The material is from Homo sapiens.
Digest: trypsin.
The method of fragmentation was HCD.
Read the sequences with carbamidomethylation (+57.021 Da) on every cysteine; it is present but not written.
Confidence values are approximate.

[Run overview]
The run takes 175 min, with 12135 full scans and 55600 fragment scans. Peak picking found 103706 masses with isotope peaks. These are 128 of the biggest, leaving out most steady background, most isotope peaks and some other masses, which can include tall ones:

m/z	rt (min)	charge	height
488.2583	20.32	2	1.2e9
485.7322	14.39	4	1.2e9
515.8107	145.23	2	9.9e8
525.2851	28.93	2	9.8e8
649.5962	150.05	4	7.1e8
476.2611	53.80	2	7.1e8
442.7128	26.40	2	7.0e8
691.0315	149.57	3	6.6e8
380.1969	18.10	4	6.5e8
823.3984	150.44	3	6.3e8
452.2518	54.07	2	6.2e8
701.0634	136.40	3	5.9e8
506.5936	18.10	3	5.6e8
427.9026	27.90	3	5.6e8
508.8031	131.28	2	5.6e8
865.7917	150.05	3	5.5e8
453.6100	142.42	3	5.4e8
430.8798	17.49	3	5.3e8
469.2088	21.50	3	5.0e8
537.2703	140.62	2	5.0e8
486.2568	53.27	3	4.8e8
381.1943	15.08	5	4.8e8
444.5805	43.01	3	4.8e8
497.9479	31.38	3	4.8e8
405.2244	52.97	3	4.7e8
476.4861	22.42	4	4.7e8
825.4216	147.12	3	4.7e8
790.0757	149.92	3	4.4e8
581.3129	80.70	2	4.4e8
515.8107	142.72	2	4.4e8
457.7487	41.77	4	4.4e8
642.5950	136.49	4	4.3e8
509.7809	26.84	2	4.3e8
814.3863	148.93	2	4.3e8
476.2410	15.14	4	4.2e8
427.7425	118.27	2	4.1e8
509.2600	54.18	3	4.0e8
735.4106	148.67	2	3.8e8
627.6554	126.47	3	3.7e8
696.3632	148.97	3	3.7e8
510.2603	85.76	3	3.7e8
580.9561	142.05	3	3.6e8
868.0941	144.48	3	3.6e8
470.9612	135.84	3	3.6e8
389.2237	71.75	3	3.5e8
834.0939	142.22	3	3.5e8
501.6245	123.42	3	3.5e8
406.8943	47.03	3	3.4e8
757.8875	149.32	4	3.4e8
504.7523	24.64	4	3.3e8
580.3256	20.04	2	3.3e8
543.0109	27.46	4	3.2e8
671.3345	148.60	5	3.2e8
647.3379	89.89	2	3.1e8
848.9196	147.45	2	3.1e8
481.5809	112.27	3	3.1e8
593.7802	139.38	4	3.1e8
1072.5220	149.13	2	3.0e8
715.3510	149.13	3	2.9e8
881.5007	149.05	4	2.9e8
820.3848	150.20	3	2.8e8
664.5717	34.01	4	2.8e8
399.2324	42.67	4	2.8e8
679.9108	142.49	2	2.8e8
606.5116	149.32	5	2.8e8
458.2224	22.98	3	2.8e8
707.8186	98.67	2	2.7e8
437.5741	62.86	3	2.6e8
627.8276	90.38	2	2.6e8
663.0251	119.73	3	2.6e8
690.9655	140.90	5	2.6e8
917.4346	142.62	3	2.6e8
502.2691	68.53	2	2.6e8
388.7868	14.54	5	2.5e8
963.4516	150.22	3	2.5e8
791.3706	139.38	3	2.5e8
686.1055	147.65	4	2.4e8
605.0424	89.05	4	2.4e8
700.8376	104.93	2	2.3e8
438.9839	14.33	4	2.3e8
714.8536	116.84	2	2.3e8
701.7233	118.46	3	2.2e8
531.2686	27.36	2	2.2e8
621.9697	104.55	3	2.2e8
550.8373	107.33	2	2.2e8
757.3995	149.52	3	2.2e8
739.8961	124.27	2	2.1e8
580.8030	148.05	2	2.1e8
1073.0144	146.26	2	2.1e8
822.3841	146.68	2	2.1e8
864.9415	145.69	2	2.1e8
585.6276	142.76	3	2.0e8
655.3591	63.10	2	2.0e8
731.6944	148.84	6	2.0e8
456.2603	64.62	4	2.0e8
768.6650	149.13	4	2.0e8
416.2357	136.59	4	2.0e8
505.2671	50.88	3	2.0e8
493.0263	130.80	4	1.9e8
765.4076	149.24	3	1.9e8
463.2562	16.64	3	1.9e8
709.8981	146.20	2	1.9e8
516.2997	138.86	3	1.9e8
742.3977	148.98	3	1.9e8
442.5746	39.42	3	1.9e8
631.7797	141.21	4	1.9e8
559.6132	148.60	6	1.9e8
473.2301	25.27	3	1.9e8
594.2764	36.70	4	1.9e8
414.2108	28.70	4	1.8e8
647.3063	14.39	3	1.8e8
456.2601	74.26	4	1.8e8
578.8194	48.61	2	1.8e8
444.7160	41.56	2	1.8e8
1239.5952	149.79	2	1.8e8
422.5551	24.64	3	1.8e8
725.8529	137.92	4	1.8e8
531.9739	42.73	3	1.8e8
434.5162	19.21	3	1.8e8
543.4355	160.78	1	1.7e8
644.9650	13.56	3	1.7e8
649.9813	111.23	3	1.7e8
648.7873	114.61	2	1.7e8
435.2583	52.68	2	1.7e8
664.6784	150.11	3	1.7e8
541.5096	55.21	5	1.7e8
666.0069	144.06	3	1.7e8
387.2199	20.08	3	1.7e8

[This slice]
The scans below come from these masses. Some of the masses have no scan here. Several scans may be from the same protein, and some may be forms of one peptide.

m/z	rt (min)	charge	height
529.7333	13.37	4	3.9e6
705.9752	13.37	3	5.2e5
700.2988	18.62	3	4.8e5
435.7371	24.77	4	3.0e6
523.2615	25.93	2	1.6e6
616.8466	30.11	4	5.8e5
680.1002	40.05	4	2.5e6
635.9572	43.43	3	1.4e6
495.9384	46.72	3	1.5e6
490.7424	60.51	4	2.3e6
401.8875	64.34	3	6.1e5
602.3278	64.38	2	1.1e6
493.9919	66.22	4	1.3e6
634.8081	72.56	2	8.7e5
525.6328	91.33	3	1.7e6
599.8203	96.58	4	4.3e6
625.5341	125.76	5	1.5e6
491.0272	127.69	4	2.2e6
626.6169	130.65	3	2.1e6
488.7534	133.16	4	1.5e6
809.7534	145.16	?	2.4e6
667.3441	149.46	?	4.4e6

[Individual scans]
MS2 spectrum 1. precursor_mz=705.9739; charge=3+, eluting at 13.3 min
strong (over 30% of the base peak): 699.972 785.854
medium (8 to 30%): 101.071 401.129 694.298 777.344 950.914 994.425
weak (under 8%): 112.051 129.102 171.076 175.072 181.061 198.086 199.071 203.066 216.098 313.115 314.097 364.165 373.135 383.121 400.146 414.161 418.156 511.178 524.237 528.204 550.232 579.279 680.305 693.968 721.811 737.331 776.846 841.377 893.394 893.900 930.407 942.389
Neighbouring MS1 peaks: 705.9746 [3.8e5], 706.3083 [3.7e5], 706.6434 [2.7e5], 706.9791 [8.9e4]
Interpretation: QSDSQPNSDNLSRHGECGK
Assignment confidence: very strong, 99%
Competing matches: -
Protein: Pleckstrin homology domain-containing family A member 1 (PLEKHA1, Q9HB21)
Assignments: 364.165 (y3); 550.232 (y5); 930.407 (y8); 579.279 (y10++); 680.305 (y12++); 737.331 (y13++); 785.854 (y14++); 893.394 (y16++); 950.914 (y17++); 994.425 (y18++); 216.098 (b2); 418.156 (b4); 129.102 (y1-H2O); 776.846 (y14-H2O++); 777.344 (y14-NH3++); 841.377 (y15-NH3++); 942.389 (y17-NH3++); 198.086 (b2-H2O); 199.071 (b2-NH3); 313.115 (b3-H2O); 314.097 (b3-NH3); 400.146 (b4-H2O); 401.129 (b4-NH3); 528.204 (b5-H2O); 101.071 (a1); 699.972 (precursor-H2O+++); 175.072 (int SD-CO); 203.066 (int SD); 414.161 (int PNSD); 893.900 (y16++ 13C)

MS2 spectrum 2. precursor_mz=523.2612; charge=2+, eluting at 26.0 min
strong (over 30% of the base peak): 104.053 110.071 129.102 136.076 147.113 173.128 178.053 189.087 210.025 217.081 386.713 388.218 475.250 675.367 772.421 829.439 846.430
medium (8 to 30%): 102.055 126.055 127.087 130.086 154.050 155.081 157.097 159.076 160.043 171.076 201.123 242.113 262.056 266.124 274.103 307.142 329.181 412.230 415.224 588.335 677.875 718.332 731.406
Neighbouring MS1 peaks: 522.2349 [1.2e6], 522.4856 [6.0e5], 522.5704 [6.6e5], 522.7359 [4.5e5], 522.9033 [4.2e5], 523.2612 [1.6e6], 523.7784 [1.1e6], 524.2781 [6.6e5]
Interpretation: SEGPSLSPSGK
Assignment confidence: very strong, 99%
Competing matches: -
Protein: Uncharacterized protein C17orf100 (C17orf100, A8MU93)
Assignments: 147.113 (y1); 388.218 (y4); 475.250 (y5); 588.335 (y6); 675.367 (y7); 772.421 (y8); 386.713 (y8++); 829.439 (y9); 415.224 (y9++); 217.081 (b2); 274.103 (b3); 129.102 (y1-H2O); 130.086 (y1-NH3); 329.181 (y7-H2O++); 189.087 (a2); 127.087 (int GP-CO); 155.081 (int GP); 173.128 (int SL-CO); 201.123 (int SL); 242.113 (int GPS); 102.055 (E immonium)

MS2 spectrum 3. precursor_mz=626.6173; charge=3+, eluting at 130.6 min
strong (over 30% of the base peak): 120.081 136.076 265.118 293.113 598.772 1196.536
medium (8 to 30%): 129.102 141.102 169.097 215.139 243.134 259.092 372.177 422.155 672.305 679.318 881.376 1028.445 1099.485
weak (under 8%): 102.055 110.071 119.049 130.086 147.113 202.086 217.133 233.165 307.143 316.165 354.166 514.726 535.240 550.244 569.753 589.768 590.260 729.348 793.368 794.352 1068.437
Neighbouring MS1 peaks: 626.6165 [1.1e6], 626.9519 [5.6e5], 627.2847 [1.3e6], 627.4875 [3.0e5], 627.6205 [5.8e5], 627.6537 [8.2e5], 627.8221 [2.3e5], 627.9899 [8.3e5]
Interpretation: YEELFPAFSDSRECK
Assignment confidence: very strong, 99%
Competing matches: -
Protein: Alpha-soluble NSF attachment protein (NAPA, P54920)
Assignments: 147.113 (y1); 307.143 (y2); 679.318 (y5); 794.352 (y6); 881.376 (y7); 1028.445 (y8); 514.726 (y8++); 1099.485 (y9); 550.244 (y9++); 1196.536 (y10); 598.772 (y10++); 672.305 (y11++); 793.368 (y13++); 293.113 (b2); 422.155 (b3); 535.240 (b4); 129.102 (y1-H2O); 130.086 (y1-NH3); 589.768 (y10-H2O++); 590.260 (y10-NH3++); 265.118 (a2); 141.102 (int PA-CO); 169.097 (int PA); 215.139 (int EL-CO); 243.134 (int EL); 259.092 (int EE); 316.165 (int FPA); 354.166 (int EEL-H2O); 372.177 (int EEL); 102.055 (E immonium); 120.081 (F immonium); 136.076 (Y immonium)

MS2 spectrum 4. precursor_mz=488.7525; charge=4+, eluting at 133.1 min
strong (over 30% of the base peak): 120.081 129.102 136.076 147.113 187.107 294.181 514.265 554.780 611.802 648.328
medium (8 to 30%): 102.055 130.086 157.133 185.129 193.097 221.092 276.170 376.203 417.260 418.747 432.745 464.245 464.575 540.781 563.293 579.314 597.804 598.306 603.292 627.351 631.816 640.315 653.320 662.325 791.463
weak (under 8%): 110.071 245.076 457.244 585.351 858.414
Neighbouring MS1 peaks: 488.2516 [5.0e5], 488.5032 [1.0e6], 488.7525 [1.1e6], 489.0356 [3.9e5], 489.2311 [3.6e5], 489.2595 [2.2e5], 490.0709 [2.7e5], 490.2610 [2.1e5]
Interpretation: RRYFQLDENTIGYFK via the M+2 peak
Assignment confidence: very strong, 99%
Competing matches: -
Protein: Pleckstrin homology domain-containing family A member 1 (PLEKHA1, Q9HB21)
Assignments: 147.113 (y1); 294.181 (y2); 457.244 (y3); 514.265 (y4); 627.351 (y5); 376.203 (b5++); 432.745 (b6++); 554.780 (b8++); 611.802 (b9++); 662.325 (b10++); 129.102 (y1-H2O); 130.086 (y1-NH3); 276.170 (y2-H2O); 603.292 (b9-NH3++); 653.320 (b10-H2O++); 193.097 (int GY-CO); 221.092 (int GY); 245.076 (int DE); 102.055 (E immonium); 120.081 (F immonium); 136.076 (Y immonium)

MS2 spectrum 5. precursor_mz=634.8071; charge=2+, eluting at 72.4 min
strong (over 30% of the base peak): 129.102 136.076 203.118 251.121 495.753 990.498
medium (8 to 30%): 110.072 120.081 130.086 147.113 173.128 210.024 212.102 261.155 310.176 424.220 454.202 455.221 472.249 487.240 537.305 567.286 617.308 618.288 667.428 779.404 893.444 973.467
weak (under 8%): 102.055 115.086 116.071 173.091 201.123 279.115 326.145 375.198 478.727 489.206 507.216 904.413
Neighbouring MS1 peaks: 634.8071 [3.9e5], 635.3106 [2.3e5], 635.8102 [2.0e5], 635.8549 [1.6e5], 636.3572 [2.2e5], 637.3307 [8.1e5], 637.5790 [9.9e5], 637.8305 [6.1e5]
Interpretation: FMPNNQLNYK
Assignment confidence: very strong, 99%
Competing matches: -
Protein: Spermatogenesis-associated protein 2 (SPATA2, Q9UM82)
Assignments: 147.113 (y1); 310.176 (y2); 424.220 (y3); 537.305 (y4); 779.404 (y6); 893.444 (y7); 990.498 (y8); 495.753 (y8++); 279.115 (b2); 129.102 (y1-H2O); 130.086 (y1-NH3); 973.467 (y8-NH3); 487.240 (y8-NH3++); 251.121 (a2); 212.102 (int PN); 326.145 (int PNN); 454.202 (int PNNQ); 567.286 (int PNNQL); 120.081 (F immonium); 136.076 (Y immonium)

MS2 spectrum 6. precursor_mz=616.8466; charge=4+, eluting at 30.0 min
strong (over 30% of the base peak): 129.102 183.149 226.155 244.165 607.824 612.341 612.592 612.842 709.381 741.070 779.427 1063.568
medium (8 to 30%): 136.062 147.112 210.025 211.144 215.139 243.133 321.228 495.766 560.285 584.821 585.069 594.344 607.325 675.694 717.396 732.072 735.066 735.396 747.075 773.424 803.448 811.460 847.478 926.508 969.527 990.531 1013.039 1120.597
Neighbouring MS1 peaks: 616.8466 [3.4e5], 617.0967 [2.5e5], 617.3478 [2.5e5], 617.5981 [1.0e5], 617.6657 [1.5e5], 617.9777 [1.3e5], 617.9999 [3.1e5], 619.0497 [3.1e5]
Interpretation: KPLTSSSAAPQRPISTQRTAAAPK
Assignment confidence: strong, 90%
Competing matches: -
Protein: Microtubule-associated protein RP/EB family member 1 (MAPRE1, Q15691)
Assignments: 147.112 (y1); 244.165 (y2); 811.460 (y15++); 969.527 (y19++); 1013.039 (y20++); 675.694 (y20+++); 1063.568 (y21++); 709.381 (y21+++); 747.075 (y22+++); 779.427 (y23+++); 584.821 (y23++++); 226.155 (b2); 612.842 (b12++); 717.396 (b21+++); 741.070 (b22+++); 773.424 (b23+++); 129.102 (y1-H2O); 926.508 (y9-NH3); 321.228 (b3-H2O); 612.341 (precursor-H2O++++); 612.592 (precursor-NH3++++); 183.149 (int PL-CO); 211.144 (int PL); 215.139 (int LT); 585.069 (y23++++ 13C)

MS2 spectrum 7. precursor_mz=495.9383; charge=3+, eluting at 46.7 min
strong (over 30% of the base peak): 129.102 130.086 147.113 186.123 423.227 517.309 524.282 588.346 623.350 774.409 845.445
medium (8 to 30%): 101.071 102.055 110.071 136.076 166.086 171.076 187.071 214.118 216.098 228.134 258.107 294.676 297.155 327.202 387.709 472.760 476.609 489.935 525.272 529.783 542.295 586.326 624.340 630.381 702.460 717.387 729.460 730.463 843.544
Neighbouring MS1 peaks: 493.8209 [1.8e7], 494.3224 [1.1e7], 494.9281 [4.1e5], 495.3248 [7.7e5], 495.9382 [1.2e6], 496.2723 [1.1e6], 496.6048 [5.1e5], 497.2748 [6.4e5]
Interpretation: QSVLNVAGEAGGKQK
Assignment confidence: very strong, 99%
Competing matches: -
Protein: Sodium-dependent neutral amino acid transporter SLC6A17 (SLC6A17, Q9H1V8)
Assignments: 147.113 (y1); 517.309 (y5); 588.346 (y6); 294.676 (y6++); 717.387 (y7); 774.409 (y8); 387.709 (y8++); 845.445 (y9); 423.227 (y9++); 472.760 (y10++); 529.783 (y11++); 586.326 (y12++); 216.098 (b2); 542.295 (b5); 129.102 (y1-H2O); 130.086 (y1-NH3); 297.155 (b3-H2O); 524.282 (b5-H2O); 623.350 (b6-H2O); 624.340 (b6-NH3); 101.071 (a1); 489.935 (precursor-H2O+++); 186.123 (int GK); 187.071 (int GE); 214.118 (int NV); 228.134 (int LN); 258.107 (int AGE); 327.202 (int VLN); 102.055 (E immonium)

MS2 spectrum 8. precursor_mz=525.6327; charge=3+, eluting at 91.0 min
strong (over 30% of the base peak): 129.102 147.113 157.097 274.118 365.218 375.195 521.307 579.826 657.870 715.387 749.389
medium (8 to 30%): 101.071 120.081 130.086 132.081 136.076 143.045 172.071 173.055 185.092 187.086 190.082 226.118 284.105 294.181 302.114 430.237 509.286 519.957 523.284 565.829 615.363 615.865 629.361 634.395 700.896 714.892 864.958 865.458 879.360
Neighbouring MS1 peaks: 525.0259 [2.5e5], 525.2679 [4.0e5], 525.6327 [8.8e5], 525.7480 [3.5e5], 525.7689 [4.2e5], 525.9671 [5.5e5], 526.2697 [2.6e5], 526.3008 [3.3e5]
Interpretation: RYERVPMILVGNK
Assignment confidence: strong, 90%
Competing matches: -
Protein: Ras-related protein Rap-2b (RAP2B, P61225)
Assignments: 147.113 (y1); 523.284 (b8++); 579.826 (b9++); 629.361 (b10++); 657.870 (b11++); 714.892 (b12++); 129.102 (y1-H2O); 130.086 (y1-NH3); 700.896 (y12-H2O++); 519.957 (precursor-NH3+++); 136.076 (Y immonium)

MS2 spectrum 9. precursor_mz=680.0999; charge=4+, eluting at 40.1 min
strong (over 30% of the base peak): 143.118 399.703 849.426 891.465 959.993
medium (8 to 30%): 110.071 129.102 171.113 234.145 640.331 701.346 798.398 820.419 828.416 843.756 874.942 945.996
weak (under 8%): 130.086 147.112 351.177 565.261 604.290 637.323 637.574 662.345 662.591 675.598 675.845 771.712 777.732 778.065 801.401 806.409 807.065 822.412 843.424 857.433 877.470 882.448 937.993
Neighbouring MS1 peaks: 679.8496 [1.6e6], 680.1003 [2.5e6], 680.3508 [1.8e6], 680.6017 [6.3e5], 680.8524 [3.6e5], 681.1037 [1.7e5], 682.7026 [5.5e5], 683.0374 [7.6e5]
Interpretation: AVSGAIVAQRGPGRSASSEHPPGPSESK via the M+1 peak
Assignment confidence: strong, 90%
Competing matches: -
Protein: Pleckstrin homology domain-containing family A member 1 (PLEKHA1, Q9HB21)
Assignments: 147.112 (y1); 234.145 (y2); 604.290 (y6); 701.346 (y7); 351.177 (y7++); 798.398 (y8); 399.703 (y8++); 777.732 (y23+++); 820.419 (y25+++); 849.426 (y26+++); 637.323 (y26++++); 882.448 (y27+++); 171.113 (b2); 891.465 (b19++); 959.993 (b20++); 640.331 (b20+++); 828.416 (b26+++); 857.433 (b27+++); 129.102 (y1-H2O); 130.086 (y1-NH3); 143.118 (a2); 675.598 (precursor-NH3++++); 565.261 (int PPGPSE); 110.071 (H immonium); 637.574 (y26++++ 13C); 675.845 (precursor-NH3++++ 13C); 778.065 (y23+++ 13C)

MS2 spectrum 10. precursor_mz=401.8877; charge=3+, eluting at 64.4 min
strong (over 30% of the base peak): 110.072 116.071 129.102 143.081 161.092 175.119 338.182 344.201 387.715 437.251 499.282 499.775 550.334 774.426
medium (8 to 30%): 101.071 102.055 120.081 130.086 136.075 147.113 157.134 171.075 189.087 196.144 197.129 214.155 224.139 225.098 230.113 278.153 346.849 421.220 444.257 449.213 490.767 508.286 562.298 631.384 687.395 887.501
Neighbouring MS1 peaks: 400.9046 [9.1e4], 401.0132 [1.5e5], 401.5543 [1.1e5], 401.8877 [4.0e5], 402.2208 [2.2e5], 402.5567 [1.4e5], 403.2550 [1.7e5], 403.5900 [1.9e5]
Interpretation: STQLSHLVYR
Assignment confidence: very strong, 99%
Competing matches: -
Protein: Spermatogenesis-associated protein 2 (SPATA2, Q9UM82)
Assignments: 175.119 (y1); 338.182 (y2); 437.251 (y3); 550.334 (y4); 687.395 (y5); 344.201 (y5++); 774.426 (y6); 387.715 (y6++); 887.501 (y7); 444.257 (y7++); 508.286 (y8++); 189.087 (b2); 499.282 (y8-H2O++); 499.775 (y8-NH3++); 171.075 (b2-H2O); 161.092 (a2); 225.098 (int SH); 230.113 (int TQ); 101.071 (Q immonium); 110.072 (H immonium); 136.075 (Y immonium)

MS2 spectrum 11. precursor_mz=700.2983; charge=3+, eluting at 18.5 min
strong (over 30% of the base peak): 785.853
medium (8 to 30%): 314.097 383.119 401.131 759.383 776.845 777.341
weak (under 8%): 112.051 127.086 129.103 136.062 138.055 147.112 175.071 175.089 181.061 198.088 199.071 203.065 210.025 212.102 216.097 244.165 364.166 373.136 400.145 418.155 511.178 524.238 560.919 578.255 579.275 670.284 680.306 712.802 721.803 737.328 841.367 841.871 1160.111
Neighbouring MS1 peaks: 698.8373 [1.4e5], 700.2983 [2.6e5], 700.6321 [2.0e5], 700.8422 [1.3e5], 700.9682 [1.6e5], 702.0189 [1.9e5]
Against scan 1, this peptide measures about 17.03 Da lighter. The peaks in common include that scan's y3, y10++, y12++, y13++ and y14++. Shifted by that mass: scan 1's b2 to 199.071, b4 to 401.131.
Interpretation: (-17.03)-QSDSQPNSDNLSRHGECGK
Assignment confidence: very strong, 99%
Competing matches: -
Protein: Pleckstrin homology domain-containing family A member 1 (PLEKHA1, Q9HB21)
Assignments: 147.112 (y1); 364.166 (y3); 579.275 (y10++); 680.306 (y12++); 737.328 (y13++); 785.853 (y14++); 199.071 (b2); 314.097 (b3); 401.131 (b4); 129.103 (y1-H2O); 776.845 (y14-H2O++); 777.341 (y14-NH3++); 841.367 (y15-NH3++); 181.061 (b2-H2O); 383.119 (b4-H2O); 511.178 (b5-H2O); 373.136 (a4); 175.071 (int SD-CO); 198.088 (int SQ-H2O); 203.065 (int SD); 212.102 (int PN); 216.097 (int SQ); 418.155 (int SDSQ); 841.871 (y15-NH3++ 13C)

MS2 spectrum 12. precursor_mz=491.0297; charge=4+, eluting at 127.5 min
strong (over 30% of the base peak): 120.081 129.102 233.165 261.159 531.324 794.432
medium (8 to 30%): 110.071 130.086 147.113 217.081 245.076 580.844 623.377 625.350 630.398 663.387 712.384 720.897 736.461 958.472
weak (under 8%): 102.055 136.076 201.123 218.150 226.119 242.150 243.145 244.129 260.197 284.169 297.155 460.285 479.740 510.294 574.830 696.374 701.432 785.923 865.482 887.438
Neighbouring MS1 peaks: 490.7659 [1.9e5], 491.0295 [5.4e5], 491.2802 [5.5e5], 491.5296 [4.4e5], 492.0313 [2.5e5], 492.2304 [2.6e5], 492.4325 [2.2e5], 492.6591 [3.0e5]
Interpretation: IFIFDARPSVNAVANKAK
Assignment confidence: very strong, 99%
Competing matches: -
Protein: Phosphatidylinositol-3,5-bisphosphate 3-phosphatase MTMR2 (MTMR2, Q13614)
Assignments: 147.113 (y1); 218.150 (y2); 460.285 (y4); 531.324 (y5); 630.398 (y6); 701.432 (y7); 663.387 (y13++); 720.897 (y14++); 794.432 (y15++); 261.159 (b2); 129.102 (y1-H2O); 130.086 (y1-NH3); 201.123 (y2-NH3); 712.384 (y14-NH3++); 785.923 (y15-NH3++); 243.145 (b2-H2O); 233.165 (a2); 242.150 (int AVA); 120.081 (F immonium)

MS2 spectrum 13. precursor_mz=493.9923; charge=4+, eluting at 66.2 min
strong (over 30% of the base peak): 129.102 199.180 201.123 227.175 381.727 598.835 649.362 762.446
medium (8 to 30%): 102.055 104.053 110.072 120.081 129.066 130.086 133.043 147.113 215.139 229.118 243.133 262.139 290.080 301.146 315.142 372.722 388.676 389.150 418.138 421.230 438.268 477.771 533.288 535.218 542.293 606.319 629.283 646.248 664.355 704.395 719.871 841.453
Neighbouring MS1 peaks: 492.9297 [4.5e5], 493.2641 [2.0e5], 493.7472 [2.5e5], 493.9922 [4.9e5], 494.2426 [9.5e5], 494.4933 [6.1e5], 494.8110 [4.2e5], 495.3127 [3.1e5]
Interpretation: VECEQMLEIHSQVKDK
Assignment confidence: very strong, 99%
Competing matches: -
Protein: Spermatogenesis-associated protein 2 (SPATA2, Q9UM82)
Assignments: 147.113 (y1); 262.139 (y2); 704.395 (y6); 841.453 (y7); 421.230 (y7++); 477.771 (y8++); 542.293 (y9++); 598.835 (y10++); 664.355 (y11++); 229.118 (b2); 389.150 (b3); 646.248 (b5); 129.102 (y1-H2O); 130.086 (y1-NH3); 533.288 (y9-H2O++); 719.871 (y12-NH3++); 201.123 (a2); 215.139 (int LE-CO); 243.133 (int LE); 290.080 (int EC); 418.138 (int CEQ); 102.055 (E immonium); 104.053 (M immonium); 110.072 (H immonium); 133.043 (C(cam) immonium)

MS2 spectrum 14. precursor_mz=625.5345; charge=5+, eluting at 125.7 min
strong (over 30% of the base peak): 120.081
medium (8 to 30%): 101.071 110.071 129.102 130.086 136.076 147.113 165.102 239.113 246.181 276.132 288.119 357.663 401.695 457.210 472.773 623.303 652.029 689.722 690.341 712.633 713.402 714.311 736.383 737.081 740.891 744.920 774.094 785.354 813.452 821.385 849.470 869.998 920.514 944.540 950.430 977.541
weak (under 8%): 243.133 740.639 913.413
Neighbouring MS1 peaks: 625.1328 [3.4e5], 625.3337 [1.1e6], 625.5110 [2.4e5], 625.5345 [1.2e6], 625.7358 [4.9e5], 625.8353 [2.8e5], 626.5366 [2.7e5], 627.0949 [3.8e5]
Interpretation: FQTHAEAQAAINTLHSSRTLPGASSSLVVK via the M+2 peak
Assignment confidence: strong, 90%
Competing matches: -
Protein: CUGBP Elav-like family member 3 (CELF3, Q5SZQ8)
Assignments: 147.113 (y1); 246.181 (y2); 944.540 (y10); 472.773 (y10++); 744.920 (y15++); 813.452 (y16++); 869.998 (y17++); 920.514 (y18++); 977.541 (y19++); 652.029 (y19+++); 689.722 (y20+++); 713.402 (y21+++); 737.081 (y22+++); 276.132 (b2); 357.663 (b6++); 785.354 (b7); 913.413 (b8); 457.210 (b8++); 129.102 (y1-H2O); 130.086 (y1-NH3); 239.113 (int TH); 101.071 (Q immonium); 110.071 (H immonium); 120.081 (F immonium)

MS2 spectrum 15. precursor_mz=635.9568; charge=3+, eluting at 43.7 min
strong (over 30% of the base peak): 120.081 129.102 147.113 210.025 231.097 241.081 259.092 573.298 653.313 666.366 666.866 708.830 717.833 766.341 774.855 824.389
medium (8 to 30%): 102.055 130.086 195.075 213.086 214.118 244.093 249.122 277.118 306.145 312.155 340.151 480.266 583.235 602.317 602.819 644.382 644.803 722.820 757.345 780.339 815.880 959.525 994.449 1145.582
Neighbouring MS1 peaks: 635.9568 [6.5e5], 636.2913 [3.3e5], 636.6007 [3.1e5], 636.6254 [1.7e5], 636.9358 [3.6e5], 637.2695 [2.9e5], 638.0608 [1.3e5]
Interpretation: EEVNECGESIDRNNLK
Assignment confidence: very strong, 99%
Competing matches: -
Protein: Pleckstrin homology domain-containing family A member 1 (PLEKHA1, Q9HB21)
Assignments: 147.113 (y1); 644.382 (y5); 959.525 (y8); 480.266 (y8++); 1145.582 (y10); 573.298 (y10++); 653.313 (y11++); 717.833 (y12++); 774.855 (y13++); 824.389 (y14++); 259.092 (b2); 129.102 (y1-H2O); 130.086 (y1-NH3); 644.803 (y11-NH3++); 708.830 (y12-H2O++); 766.341 (y13-NH3++); 815.880 (y14-NH3++); 241.081 (b2-H2O); 340.151 (b3-H2O); 583.235 (b5-H2O); 102.055 (a1); 231.097 (a2); 214.118 (int VN); 244.093 (int NE)

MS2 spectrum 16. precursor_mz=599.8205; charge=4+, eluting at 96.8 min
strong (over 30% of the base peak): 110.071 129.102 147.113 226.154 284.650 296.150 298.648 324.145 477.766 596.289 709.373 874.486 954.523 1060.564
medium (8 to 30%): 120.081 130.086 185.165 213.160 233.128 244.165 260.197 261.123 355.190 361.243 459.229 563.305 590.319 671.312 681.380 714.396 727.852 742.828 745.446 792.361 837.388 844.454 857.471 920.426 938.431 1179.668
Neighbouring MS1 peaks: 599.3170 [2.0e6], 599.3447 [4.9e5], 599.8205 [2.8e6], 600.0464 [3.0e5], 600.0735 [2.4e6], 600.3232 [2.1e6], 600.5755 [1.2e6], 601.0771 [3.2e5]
Interpretation: RSQSHLPYFTPKPPQDSAVIK
Assignment confidence: strong, 90%
Competing matches: -
Protein: Pleckstrin homology domain-containing family A member 1 (PLEKHA1, Q9HB21)
Assignments: 147.113 (y1); 260.197 (y2); 857.471 (y8); 954.523 (y9); 477.766 (y9++); 1179.668 (y11); 714.396 (y13++); 844.454 (y15++); 563.305 (y15+++); 459.229 (b4); 596.289 (b5); 298.648 (b5++); 709.373 (b6); 355.190 (b6++); 129.102 (y1-H2O); 130.086 (y1-NH3); 681.380 (a6); 185.165 (int VI-CO); 213.160 (int VI); 226.154 (int PK); 233.128 (int PY-CO); 261.123 (int PY); 110.071 (H immonium); 120.081 (F immonium)

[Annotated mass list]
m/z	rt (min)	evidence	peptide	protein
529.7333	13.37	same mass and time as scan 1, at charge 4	QSDSQPNSDNLSRHGECGK	PLEKHA1
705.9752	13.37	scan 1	QSDSQPNSDNLSRHGECGK	PLEKHA1
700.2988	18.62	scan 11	(-17.03)-QSDSQPNSDNLSRHGECGK	PLEKHA1
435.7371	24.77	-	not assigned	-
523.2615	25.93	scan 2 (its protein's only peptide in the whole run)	SEGPSLSPSGK	C17orf100 (rests on one peptide)
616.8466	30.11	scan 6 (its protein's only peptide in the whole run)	KPLTSSSAAPQRPISTQRTAAAPK	MAPRE1 (rests on one peptide)
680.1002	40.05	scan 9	AVSGAIVAQRGPGRSASSEHPPGPSESK via the M+1 peak	PLEKHA1
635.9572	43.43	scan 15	EEVNECGESIDRNNLK	PLEKHA1
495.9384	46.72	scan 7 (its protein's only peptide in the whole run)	QSVLNVAGEAGGKQK	SLC6A17 (rests on one peptide)
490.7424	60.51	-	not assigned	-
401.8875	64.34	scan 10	STQLSHLVYR	SPATA2
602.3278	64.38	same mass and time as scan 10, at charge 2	STQLSHLVYR	SPATA2
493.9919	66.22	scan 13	VECEQMLEIHSQVKDK	SPATA2
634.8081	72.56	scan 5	FMPNNQLNYK	SPATA2
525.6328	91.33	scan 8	RYERVPMILVGNK	RAP2B
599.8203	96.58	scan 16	RSQSHLPYFTPKPPQDSAVIK	PLEKHA1
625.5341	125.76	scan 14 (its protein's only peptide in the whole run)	FQTHAEAQAAINTLHSSRTLPGASSSLVVK via the M+2 peak	CELF3 (rests on one peptide)
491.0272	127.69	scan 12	IFIFDARPSVNAVANKAK	MTMR2
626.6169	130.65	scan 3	YEELFPAFSDSRECK	NAPA
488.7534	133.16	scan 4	RRYFQLDENTIGYFK via the M+2 peak	PLEKHA1
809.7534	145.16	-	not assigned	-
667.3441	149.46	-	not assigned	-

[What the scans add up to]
- Scans 1, 4, 9, 11, 15 and 16: 5 peptides of Pleckstrin homology domain-containing family A member 1 (PLEKHA1, Q9HB21). These scans cover residues 118-136, 158-194, 210-224 and 283-310 of its 404 residues.
- Scans 5, 10 and 13: 3 peptides of Spermatogenesis-associated protein 2 (SPATA2, Q9UM82). These scans cover residues 171-186 and 501-520 of its 520 residues.